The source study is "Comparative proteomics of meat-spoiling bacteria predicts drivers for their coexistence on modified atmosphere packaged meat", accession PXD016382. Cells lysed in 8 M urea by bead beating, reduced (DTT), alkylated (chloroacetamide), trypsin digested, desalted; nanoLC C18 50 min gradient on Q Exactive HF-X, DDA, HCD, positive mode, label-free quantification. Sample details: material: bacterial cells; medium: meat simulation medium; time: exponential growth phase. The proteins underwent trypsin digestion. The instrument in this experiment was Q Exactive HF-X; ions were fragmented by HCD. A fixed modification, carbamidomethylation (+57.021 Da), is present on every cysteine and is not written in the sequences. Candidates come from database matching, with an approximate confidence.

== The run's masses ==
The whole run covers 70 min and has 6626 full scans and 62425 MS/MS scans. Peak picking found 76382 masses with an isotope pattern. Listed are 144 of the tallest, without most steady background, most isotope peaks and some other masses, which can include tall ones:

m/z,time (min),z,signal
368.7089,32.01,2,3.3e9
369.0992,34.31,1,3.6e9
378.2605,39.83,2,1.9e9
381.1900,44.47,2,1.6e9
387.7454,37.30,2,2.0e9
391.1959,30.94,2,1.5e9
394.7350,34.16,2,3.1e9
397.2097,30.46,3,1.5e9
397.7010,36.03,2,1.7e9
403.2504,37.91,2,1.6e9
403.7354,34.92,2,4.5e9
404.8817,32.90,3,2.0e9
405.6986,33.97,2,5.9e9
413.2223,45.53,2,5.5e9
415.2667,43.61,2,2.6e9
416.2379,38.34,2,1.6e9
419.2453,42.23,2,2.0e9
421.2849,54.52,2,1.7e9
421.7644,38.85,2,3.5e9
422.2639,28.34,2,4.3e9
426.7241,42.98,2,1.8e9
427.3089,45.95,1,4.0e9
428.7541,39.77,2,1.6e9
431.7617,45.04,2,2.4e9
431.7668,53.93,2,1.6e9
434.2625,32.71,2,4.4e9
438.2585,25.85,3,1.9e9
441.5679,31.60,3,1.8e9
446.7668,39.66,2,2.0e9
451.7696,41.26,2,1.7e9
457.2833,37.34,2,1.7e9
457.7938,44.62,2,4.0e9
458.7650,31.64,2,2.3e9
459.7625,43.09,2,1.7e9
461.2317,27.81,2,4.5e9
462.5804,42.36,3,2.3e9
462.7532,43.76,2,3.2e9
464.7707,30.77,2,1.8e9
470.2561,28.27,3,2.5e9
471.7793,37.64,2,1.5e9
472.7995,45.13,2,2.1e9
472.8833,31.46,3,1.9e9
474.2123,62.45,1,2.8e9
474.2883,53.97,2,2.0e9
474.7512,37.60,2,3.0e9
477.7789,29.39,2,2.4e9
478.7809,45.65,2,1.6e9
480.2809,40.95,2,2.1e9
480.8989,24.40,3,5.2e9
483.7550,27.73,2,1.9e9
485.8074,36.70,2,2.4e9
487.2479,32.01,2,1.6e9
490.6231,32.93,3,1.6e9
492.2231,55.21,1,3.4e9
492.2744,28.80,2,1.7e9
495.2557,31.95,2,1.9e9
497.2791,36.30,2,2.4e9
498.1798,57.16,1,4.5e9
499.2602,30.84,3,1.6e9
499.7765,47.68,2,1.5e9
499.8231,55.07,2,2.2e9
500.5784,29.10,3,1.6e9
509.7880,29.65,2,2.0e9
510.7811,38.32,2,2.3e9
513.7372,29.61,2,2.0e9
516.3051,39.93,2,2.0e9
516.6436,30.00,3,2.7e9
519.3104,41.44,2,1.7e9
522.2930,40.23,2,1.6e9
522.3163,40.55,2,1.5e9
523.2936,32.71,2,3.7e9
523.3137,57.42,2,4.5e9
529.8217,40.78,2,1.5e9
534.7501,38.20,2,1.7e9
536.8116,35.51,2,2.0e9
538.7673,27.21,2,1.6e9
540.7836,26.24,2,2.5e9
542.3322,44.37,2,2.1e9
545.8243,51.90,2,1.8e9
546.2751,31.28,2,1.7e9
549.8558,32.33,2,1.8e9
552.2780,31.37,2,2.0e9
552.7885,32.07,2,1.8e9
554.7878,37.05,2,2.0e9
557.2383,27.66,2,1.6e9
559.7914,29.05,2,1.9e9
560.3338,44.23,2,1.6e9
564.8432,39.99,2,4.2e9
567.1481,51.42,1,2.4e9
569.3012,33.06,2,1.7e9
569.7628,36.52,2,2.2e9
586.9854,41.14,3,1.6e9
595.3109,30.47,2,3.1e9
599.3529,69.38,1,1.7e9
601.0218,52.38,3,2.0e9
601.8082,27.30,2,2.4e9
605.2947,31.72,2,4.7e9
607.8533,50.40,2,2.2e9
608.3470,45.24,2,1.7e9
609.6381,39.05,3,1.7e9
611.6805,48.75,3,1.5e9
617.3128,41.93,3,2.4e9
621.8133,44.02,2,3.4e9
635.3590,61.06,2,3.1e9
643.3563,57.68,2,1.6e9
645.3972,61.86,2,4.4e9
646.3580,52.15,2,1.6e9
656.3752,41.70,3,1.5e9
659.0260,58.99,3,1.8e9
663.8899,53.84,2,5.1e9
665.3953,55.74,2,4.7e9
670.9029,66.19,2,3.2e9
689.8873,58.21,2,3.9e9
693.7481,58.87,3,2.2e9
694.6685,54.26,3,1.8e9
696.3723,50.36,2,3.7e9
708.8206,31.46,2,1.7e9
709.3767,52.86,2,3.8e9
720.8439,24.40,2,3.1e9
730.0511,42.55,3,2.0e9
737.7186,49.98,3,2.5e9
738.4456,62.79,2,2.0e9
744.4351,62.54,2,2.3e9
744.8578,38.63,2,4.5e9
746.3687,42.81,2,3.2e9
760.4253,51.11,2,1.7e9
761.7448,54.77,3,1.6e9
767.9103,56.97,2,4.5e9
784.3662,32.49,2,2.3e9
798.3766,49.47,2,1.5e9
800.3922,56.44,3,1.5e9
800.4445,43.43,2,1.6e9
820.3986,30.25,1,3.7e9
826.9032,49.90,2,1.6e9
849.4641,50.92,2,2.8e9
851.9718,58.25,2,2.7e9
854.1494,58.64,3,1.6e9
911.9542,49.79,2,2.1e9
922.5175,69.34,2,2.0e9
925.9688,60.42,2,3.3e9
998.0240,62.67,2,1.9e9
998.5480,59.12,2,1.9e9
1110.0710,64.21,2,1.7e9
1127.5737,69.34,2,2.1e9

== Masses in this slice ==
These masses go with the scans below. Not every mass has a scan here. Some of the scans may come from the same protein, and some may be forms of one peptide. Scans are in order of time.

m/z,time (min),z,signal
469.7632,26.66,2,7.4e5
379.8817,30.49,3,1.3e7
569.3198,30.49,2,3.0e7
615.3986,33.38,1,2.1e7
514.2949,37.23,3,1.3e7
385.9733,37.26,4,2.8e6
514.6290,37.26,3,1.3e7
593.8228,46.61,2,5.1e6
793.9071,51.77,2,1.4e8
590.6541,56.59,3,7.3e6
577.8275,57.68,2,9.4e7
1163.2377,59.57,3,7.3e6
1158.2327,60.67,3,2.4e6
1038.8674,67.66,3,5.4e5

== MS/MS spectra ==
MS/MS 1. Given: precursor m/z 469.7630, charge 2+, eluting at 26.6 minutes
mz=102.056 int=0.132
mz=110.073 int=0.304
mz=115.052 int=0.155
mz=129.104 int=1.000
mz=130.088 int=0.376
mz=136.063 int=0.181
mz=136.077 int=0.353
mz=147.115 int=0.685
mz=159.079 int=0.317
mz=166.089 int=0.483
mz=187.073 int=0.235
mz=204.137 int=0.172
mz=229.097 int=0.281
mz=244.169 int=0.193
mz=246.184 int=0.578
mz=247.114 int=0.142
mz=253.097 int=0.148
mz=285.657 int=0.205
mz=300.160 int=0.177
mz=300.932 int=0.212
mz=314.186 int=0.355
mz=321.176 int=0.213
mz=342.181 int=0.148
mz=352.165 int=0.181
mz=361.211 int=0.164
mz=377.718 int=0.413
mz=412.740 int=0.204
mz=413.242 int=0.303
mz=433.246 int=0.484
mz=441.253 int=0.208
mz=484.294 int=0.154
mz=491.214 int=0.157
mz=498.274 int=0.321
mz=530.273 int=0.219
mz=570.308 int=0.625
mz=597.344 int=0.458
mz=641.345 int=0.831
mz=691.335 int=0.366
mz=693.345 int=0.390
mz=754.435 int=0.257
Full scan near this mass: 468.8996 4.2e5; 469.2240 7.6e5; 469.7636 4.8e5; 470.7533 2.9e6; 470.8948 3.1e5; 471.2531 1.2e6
Candidate: GGGGIVHDVK
Match probability: 99%
From: DNA-directed RNA polymerase subunit beta (rpoB, A0AAW9JRT0)
What each peak is: 110.073 imm. H | 115.052 b2 | 129.104 y1-H2O | 130.088 y1-NH3 | 147.115 y1 | 229.097 b4 | 246.184 y2 | 314.186 a5 | 342.181 b5 | 352.165 VHD internal | 361.211 y3 | 412.740 y8(2+) | 441.253 b6 | 498.274 y4 | 597.344 y5 | 693.345 b8

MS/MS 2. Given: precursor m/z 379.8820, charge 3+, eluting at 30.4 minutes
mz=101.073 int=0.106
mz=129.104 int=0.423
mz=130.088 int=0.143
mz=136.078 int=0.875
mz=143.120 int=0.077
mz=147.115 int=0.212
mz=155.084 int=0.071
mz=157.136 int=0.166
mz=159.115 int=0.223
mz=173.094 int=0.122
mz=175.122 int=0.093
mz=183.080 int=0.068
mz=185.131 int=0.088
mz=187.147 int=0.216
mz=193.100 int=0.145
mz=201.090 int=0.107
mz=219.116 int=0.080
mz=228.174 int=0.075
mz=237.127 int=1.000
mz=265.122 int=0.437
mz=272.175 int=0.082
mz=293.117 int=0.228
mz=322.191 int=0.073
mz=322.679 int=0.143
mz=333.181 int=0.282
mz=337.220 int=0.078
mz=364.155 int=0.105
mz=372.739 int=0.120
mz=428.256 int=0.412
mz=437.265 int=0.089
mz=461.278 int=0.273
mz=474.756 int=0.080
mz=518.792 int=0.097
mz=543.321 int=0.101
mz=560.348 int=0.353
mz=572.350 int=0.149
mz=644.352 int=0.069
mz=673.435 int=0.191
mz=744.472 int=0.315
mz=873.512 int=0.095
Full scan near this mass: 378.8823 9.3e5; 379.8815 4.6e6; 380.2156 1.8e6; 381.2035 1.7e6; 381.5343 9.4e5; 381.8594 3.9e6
Candidate: TYEAIVKGEK
Match probability: 99%
From: DNA-directed RNA polymerase subunit beta (rpoB, A0AAW9JRT0)
What each peak is: 129.104 y1-H2O | 130.088 y1-NH3 | 136.078 imm. Y | 147.115 y1 | 157.136 AI-CO internal | 173.094 EA-CO internal | 183.080 EA-H2O internal | 185.131 AI internal | 201.090 EA internal | 228.174 VK internal | 237.127 a2 | 265.122 b2 | 293.117 YE internal | 333.181 y3 | 337.220 y6(2+) | 364.155 YEA internal | 372.739 y7(2+) | 428.256 y8-H2O(2+) | 437.265 y8(2+) | 461.278 y4 | 518.792 y9(2+) | 543.321 y5-NH3 | 560.348 y5 | 673.435 y6 | 744.472 y7 | 873.512 y8

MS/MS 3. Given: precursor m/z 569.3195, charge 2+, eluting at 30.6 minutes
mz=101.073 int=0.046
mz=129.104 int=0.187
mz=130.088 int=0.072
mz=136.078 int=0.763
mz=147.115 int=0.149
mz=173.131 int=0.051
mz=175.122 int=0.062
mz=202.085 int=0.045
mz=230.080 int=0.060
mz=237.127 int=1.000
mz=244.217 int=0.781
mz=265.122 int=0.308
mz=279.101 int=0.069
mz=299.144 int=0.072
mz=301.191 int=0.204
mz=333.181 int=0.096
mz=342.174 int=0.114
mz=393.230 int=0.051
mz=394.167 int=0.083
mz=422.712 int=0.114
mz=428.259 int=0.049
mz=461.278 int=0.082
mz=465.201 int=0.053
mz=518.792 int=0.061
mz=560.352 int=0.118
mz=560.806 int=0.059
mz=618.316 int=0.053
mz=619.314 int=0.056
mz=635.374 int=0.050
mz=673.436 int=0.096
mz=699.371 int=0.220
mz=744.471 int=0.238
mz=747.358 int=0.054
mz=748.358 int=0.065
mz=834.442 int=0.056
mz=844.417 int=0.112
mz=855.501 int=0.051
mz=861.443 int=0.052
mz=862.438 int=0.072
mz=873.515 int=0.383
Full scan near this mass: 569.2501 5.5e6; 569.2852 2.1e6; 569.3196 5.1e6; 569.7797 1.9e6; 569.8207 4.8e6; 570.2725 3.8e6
Same neutral mass as scan 2, in a different charge state and at about the same time. Shared peaks include that scan's y1, y3, y4, y5, y6, y7, y8 and y9(2+).
Candidate: TYEAIVKGEK
Match probability: 99%
From: DNA-directed RNA polymerase subunit beta (rpoB, A0AAW9JRT0)
What each peak is: 129.104 y1-H2O | 130.088 y1-NH3 | 136.078 imm. Y | 147.115 y1 | 237.127 a2 | 265.122 b2 | 333.181 y3 | 394.167 b3 | 428.259 y8-H2O(2+) | 461.278 y4 | 465.201 b4 | 518.792 y9(2+) | 560.352 y5 | 560.806 parent-NH3(2+) | 673.436 y6 | 744.471 y7 | 855.501 y8-H2O | 873.515 y8
Probable co-eluting peptide: M[Oxidation]IRPANYPEDTTPGK (3+, m/z 569.29): 301.191 y3 | 618.316 y6 | 699.371 b6 | 747.358 y7 | 844.417 y8 | 862.438 b7

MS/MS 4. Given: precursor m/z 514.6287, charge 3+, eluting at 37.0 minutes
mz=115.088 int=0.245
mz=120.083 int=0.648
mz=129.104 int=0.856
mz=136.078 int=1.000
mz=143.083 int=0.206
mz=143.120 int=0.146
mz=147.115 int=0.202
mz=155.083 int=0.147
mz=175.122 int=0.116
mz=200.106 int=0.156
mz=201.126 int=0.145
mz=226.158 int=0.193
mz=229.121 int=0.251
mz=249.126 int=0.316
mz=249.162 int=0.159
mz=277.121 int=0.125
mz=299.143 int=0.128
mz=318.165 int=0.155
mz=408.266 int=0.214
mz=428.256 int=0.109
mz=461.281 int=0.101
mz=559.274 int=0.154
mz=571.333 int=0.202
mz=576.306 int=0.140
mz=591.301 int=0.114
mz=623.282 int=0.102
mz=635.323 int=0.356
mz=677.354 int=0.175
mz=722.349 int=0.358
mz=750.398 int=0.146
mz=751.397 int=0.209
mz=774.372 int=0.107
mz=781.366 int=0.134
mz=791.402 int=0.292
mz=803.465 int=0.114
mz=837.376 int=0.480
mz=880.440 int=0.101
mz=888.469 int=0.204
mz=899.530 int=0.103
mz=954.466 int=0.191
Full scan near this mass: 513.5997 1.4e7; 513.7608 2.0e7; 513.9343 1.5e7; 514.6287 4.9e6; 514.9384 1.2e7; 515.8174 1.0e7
Candidate: GEKIPKPGVPESFR with an M+1 precursor
Match probability: 90%
From: DNA-directed RNA polymerase subunit beta (rpoB, A0AAW9JRT0)
What each peak is: 120.083 imm. F | 175.122 y1 | 318.165 y5(2+) | 428.256 b4 | 635.323 y5 | 888.469 y8

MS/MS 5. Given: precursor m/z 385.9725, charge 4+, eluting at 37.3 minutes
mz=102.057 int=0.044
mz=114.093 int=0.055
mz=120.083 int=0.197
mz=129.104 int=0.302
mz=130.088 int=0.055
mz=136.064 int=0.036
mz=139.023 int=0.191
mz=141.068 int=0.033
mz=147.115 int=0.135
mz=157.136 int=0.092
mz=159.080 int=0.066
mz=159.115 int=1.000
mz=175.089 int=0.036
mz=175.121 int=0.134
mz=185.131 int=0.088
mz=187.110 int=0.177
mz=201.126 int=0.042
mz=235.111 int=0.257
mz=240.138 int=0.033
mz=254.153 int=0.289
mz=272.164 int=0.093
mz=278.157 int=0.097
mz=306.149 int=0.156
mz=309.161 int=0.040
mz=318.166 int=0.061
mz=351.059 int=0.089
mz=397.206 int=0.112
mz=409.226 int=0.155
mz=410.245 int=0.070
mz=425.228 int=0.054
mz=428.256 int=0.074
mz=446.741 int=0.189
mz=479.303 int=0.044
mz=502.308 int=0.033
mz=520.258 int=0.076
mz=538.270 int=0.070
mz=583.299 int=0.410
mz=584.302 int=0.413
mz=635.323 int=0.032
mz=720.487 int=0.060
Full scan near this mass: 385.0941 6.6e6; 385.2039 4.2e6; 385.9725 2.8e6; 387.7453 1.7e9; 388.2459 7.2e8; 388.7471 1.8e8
Candidate: GEKIPKPGVPESFR
Match probability: 90%
From: DNA-directed RNA polymerase subunit beta (rpoB, A0AAW9JRT0)
What each peak is: 102.057 imm. E | 120.083 imm. F | 159.080 a2 | 175.121 y1 | 254.153 b5-H2O(2+) | 309.161 y5-H2O(2+) | 318.166 y5(2+) | 409.226 y3 | 410.245 b4-H2O | 428.256 b4 | 479.303 PKPGV internal | 502.308 b10(2+) | 520.258 y4-H2O | 538.270 y4 | 635.323 y5

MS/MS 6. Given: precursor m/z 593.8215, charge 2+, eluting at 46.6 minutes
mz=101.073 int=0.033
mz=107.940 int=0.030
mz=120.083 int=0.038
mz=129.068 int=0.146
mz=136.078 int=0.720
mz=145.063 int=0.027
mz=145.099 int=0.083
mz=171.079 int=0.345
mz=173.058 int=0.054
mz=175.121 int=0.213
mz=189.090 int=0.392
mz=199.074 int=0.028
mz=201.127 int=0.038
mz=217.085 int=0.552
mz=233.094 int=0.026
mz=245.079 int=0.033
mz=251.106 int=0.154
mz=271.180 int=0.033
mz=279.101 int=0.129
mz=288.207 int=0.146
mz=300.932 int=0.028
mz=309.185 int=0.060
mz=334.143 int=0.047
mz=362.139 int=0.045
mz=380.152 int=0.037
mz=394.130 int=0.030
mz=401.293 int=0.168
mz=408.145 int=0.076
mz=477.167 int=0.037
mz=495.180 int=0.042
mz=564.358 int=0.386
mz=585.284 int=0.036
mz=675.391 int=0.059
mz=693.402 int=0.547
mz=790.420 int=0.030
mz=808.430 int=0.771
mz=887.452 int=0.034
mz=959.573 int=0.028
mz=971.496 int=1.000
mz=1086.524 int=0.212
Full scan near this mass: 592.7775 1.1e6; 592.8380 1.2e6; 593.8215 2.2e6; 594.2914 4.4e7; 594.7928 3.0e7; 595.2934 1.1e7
Candidate: ISVGIM[Oxidation]YM[Oxidation]IK
Match probability: 45%
From: DNA-directed RNA polymerase subunit beta (rpoB, A0AAW9JRT0), if the peptide is right
What each peak is: 136.078 imm. Y | 201.127 b2 | 887.452 y7

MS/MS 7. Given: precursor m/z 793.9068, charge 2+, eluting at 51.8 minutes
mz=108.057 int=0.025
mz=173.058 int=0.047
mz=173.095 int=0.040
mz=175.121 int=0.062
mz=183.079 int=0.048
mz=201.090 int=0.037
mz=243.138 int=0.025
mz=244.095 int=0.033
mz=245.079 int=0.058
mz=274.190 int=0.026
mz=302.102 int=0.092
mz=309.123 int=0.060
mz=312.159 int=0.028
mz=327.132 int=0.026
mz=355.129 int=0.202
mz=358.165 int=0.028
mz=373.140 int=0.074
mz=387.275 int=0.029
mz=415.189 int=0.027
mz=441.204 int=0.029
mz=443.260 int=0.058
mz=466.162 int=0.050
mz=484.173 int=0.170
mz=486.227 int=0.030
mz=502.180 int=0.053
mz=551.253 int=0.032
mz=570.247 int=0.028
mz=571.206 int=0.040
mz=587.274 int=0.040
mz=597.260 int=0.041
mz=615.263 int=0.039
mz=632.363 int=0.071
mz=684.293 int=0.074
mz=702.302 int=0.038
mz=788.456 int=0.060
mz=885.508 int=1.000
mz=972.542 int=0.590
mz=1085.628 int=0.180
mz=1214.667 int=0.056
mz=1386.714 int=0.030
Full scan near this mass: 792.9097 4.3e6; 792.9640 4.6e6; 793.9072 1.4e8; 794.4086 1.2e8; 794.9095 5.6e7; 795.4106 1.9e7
Candidate: EAGDELSPGVNMLVR
Match probability: 99%
From: DNA-directed RNA polymerase subunit beta (rpoB, A0AAW9JRT0)
What each peak is: 173.058 GD internal | 173.095 a2 | 175.121 y1 | 183.079 b2-H2O | 201.090 b2 | 243.138 EL internal | 244.095 AGD internal | 245.079 DE internal | 274.190 y2 | 302.102 GDE internal | 355.129 b4-H2O | 358.165 DEL internal | 373.140 b4 | 387.275 y3 | 415.189 GDEL internal | 443.260 y8(2+) | 484.173 b5-H2O | 502.180 b5 | 597.260 b6-H2O | 632.363 y5 | 684.293 b7-H2O | 702.302 b7 | 788.456 y7 | 885.508 y8 | 972.542 y9 | 1085.628 y10 | 1214.667 y11 | 1386.714 y13

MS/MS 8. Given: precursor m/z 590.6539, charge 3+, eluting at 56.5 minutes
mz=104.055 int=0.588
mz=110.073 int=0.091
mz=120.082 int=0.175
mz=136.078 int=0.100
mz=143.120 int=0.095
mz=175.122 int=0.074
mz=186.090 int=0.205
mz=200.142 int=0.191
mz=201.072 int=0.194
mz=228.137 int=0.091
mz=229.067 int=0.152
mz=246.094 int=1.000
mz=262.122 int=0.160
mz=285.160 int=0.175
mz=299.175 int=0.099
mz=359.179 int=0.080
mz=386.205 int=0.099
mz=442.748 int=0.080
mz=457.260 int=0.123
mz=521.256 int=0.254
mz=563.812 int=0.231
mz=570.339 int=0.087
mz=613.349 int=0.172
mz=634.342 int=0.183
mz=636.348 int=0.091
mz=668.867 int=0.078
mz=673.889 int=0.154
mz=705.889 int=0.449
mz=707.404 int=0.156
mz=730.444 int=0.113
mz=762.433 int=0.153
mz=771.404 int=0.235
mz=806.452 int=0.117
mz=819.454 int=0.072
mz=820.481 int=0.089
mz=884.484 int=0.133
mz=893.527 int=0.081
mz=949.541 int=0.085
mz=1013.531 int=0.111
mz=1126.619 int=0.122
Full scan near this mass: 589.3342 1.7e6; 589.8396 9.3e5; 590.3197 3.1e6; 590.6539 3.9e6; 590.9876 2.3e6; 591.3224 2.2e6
Candidate: MNIGQVLELHIGM[Oxidation]AAR with an M+1 precursor
Match probability: 99%
From: DNA-directed RNA polymerase subunit beta (rpoB, A0AAW9JRT0)
What each peak is: 104.055 imm. M | 110.073 imm. H | 175.122 y1 | 186.090 GQ internal | 200.142 NI-CO internal | 228.137 NI internal | 229.067 b2-NH3 | 246.094 b2 | 285.160 NIG internal | 299.175 IGQ internal | 359.179 b3 | 386.205 y7(2+) | 442.748 y8(2+) | 457.260 y5-CH4SO | 521.256 y5 | 563.812 y10(2+) | 570.339 y6-CH4SO | 613.349 y11(2+) | 634.342 y6 | 668.867 y12-NH3(2+) | 673.889 y13-CH4SO(2+) | 705.889 y13(2+) | 707.404 y7-CH4SO | 762.433 y14(2+) | 771.404 y7 | 819.454 y15(2+) | 884.484 y8 | 1013.531 y9 | 1126.619 y10

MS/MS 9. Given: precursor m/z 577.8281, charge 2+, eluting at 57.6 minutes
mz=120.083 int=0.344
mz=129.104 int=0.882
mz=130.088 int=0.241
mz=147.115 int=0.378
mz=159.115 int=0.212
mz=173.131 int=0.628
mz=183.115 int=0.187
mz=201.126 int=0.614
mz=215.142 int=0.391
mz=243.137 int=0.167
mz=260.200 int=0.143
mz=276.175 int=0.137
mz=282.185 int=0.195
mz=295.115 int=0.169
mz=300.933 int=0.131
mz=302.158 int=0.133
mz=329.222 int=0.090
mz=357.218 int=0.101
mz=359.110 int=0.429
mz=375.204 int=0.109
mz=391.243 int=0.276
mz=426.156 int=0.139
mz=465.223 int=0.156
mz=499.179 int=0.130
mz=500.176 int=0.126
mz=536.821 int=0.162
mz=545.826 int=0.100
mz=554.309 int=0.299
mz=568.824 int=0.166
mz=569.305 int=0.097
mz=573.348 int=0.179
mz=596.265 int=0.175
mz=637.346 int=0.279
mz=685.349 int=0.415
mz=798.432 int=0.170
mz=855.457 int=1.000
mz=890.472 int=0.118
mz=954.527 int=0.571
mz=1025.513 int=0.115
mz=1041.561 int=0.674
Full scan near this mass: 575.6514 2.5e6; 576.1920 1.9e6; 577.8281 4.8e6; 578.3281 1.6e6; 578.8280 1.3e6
Candidate: ISVGIMYMIK
Match probability: 99%
From: DNA-directed RNA polymerase subunit beta (rpoB, A0AAW9JRT0)
What each peak is: 129.104 y1-H2O | 130.088 y1-NH3 | 147.115 y1 | 173.131 a2 | 183.115 b2-H2O | 201.126 b2 | 260.200 y2 | 282.185 b3-H2O | 295.115 MY internal | 302.158 GIM internal | 329.222 a4 | 357.218 b4 | 391.243 y3 | 426.156 MYM internal | 465.223 GIMY internal | 554.309 y4 | 568.824 parent-H2O(2+) | 685.349 y5 | 798.432 y6 | 855.457 y7 | 954.527 y8 | 1041.561 y9

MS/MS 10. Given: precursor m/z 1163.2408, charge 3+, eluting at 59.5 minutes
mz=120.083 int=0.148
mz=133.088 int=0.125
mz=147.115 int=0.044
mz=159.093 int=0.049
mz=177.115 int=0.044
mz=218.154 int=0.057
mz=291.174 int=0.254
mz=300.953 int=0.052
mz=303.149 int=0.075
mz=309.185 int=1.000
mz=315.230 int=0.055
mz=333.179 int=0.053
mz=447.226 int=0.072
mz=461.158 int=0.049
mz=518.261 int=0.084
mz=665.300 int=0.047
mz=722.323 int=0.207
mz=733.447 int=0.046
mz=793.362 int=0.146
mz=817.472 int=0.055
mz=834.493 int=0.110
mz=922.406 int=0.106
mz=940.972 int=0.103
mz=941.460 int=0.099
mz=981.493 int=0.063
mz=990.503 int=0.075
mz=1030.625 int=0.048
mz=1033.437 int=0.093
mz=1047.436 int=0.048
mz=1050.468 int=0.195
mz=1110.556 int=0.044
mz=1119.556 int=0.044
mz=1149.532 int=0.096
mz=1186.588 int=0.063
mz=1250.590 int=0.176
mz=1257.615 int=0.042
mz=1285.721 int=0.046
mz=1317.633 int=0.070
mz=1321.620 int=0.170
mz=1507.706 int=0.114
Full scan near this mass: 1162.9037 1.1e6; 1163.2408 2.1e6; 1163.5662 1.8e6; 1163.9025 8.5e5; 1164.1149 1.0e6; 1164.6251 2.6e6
Candidate: QLGIHIATPVFDGASEEDVWATVQEAGM[Oxidation]ANDAK with an M+1 precursor
Match probability: 99%
From: DNA-directed RNA polymerase subunit beta (rpoB, A0AAW9JRT0)
What each peak is: 120.083 imm. F | 147.115 y1 | 159.093 imm. W | 218.154 y2 | 333.179 y3 | 447.226 y4 | 461.158 SEED internal | 518.261 y5 | 665.300 y6 | 722.323 y7 | 733.447 b7 | 793.362 y8 | 817.472 b8-NH3 | 834.493 b8 | 922.406 y9 | 940.972 b18(2+) | 981.493 b19-H2O(2+) | 990.503 b19(2+) | 1030.625 b10 | 1033.437 y10-NH3 | 1050.468 y10 | 1110.556 b21-NH3(2+) | 1149.532 y11 | 1186.588 y12-CH4SO | 1250.590 y12 | 1321.620 y13 | 1507.706 y14

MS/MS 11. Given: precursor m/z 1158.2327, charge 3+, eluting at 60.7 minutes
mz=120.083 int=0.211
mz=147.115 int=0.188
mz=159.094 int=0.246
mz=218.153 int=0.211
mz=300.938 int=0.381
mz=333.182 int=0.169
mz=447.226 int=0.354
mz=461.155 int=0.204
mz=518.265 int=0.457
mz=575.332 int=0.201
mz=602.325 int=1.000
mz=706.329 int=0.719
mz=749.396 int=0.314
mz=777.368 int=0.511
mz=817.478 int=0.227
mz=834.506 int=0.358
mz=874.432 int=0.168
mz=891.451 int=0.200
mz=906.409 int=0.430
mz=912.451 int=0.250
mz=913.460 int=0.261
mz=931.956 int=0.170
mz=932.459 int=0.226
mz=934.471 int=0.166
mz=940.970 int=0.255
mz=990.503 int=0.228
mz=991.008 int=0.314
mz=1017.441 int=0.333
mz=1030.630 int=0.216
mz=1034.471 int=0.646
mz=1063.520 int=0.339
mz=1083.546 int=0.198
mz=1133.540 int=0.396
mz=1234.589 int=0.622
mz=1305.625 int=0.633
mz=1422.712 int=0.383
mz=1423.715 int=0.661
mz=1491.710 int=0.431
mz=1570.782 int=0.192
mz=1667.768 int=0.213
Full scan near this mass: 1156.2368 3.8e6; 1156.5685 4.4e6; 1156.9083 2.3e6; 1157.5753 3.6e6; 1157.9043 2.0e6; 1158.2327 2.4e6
Candidate: QLGIHIATPVFDGASEEDVWATVQEAGMANDAK with an M+2 precursor
Match probability: 90%
From: DNA-directed RNA polymerase subunit beta (rpoB, A0AAW9JRT0)
What each peak is: 120.083 imm. F | 147.115 y1 | 159.094 imm. W | 218.153 y2 | 333.182 y3 | 447.226 y4 | 461.155 SEED internal | 518.265 y5 | 706.329 y7 | 777.368 y8 | 906.409 y9 | 931.956 b18-H2O(2+) | 932.459 b18-NH3(2+) | 940.970 b18(2+) | 990.503 b19(2+) | 991.008 b19(2+) M+1 | 1017.441 y10-NH3 | 1034.471 y10 | 1083.546 b20(2+) | 1133.540 y11 | 1234.589 y12 | 1305.625 y13 | 1491.710 y14

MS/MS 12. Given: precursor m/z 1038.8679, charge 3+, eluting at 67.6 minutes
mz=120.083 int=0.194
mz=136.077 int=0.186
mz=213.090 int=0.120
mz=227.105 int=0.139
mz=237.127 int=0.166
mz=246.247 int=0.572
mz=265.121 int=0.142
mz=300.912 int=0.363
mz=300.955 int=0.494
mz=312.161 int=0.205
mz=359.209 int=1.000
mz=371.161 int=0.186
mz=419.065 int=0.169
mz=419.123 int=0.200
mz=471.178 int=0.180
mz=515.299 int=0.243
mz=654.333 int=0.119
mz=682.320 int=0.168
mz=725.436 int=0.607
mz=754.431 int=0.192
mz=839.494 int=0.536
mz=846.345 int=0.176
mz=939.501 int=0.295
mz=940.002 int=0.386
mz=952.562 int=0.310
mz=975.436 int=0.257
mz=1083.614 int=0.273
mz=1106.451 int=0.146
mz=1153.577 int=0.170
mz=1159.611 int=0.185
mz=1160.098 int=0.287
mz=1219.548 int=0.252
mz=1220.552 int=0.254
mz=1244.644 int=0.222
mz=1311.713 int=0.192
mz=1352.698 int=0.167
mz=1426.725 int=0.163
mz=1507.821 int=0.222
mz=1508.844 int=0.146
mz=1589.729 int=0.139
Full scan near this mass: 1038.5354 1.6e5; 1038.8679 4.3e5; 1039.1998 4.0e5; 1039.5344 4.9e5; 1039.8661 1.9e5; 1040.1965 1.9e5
Candidate: IMPEEDM[Oxidation]PYLPDGTPVDIMLNPLGVPSR with an M+2 precursor
Match probability: 40%
Competing matches: IM[Oxidation]PEEDMPYLPDGTPVDIMLNPLGVPSR with an M+2 precursor (20%); IMPEEDMPYLP[Oxidation]DGTPVDIMLNPLGVPSR with an M+2 precursor (20%); IMPEEDMP[Oxidation]YLPDGTPVDIMLNPLGVPSR with an M+2 precursor (10%)
The fragments leave the site open.
From: DNA-directed RNA polymerase subunit beta (rpoB, A0AAW9JRT0)
What each peak is (first sequence): 136.077 imm. Y | 359.209 y3 | 371.161 PDGT internal | 471.178 PEED internal | 515.299 y5 | 725.436 y7 | 754.431 y14(2+) | 839.494 y8 | 939.501 y18(2+) | 940.002 y18(2+) M+1 | 952.562 y9 | 1083.614 y10 | 1311.713 y12 | 1507.821 y14

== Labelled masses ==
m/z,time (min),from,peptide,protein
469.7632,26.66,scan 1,GGGGIVHDVK,rpoB
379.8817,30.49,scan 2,TYEAIVKGEK,rpoB
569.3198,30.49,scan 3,TYEAIVKGEK,rpoB
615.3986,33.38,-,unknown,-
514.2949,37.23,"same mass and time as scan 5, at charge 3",GEKIPKPGVPESFR,rpoB
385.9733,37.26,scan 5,GEKIPKPGVPESFR,rpoB
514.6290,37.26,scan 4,GEKIPKPGVPESFR with an M+1 precursor,rpoB
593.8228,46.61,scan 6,ISVGIM[Oxidation]YM[Oxidation]IK (only a guess),"rpoB, if the peptide is right"
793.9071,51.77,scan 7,EAGDELSPGVNMLVR,rpoB
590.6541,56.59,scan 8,MNIGQVLELHIGM[Oxidation]AAR with an M+1 precursor,rpoB
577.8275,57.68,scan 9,ISVGIMYMIK,rpoB
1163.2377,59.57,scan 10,QLGIHIATPVFDGASEEDVWATVQEAGM[Oxidation]ANDAK with an M+1 precursor,rpoB
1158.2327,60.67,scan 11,QLGIHIATPVFDGASEEDVWATVQEAGMANDAK with an M+2 precursor,rpoB
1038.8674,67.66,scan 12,IMPEEDM[Oxidation]PYLPDGTPVDIMLNPLGVPSR with an M+2 precursor (site uncertain),rpoB

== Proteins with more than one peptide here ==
- Scans 1, 2, 3, 4, 5, 7, 8, 9, 10, 11 and 12: 8 peptides of DNA-directed RNA polymerase subunit beta (rpoB, A0AAW9JRT0). These scans cover residues 881-890, 895-909, 937-1013, 1029-1038 and 1108-1128 of its 1193 residues. Scan 6 may belong here too.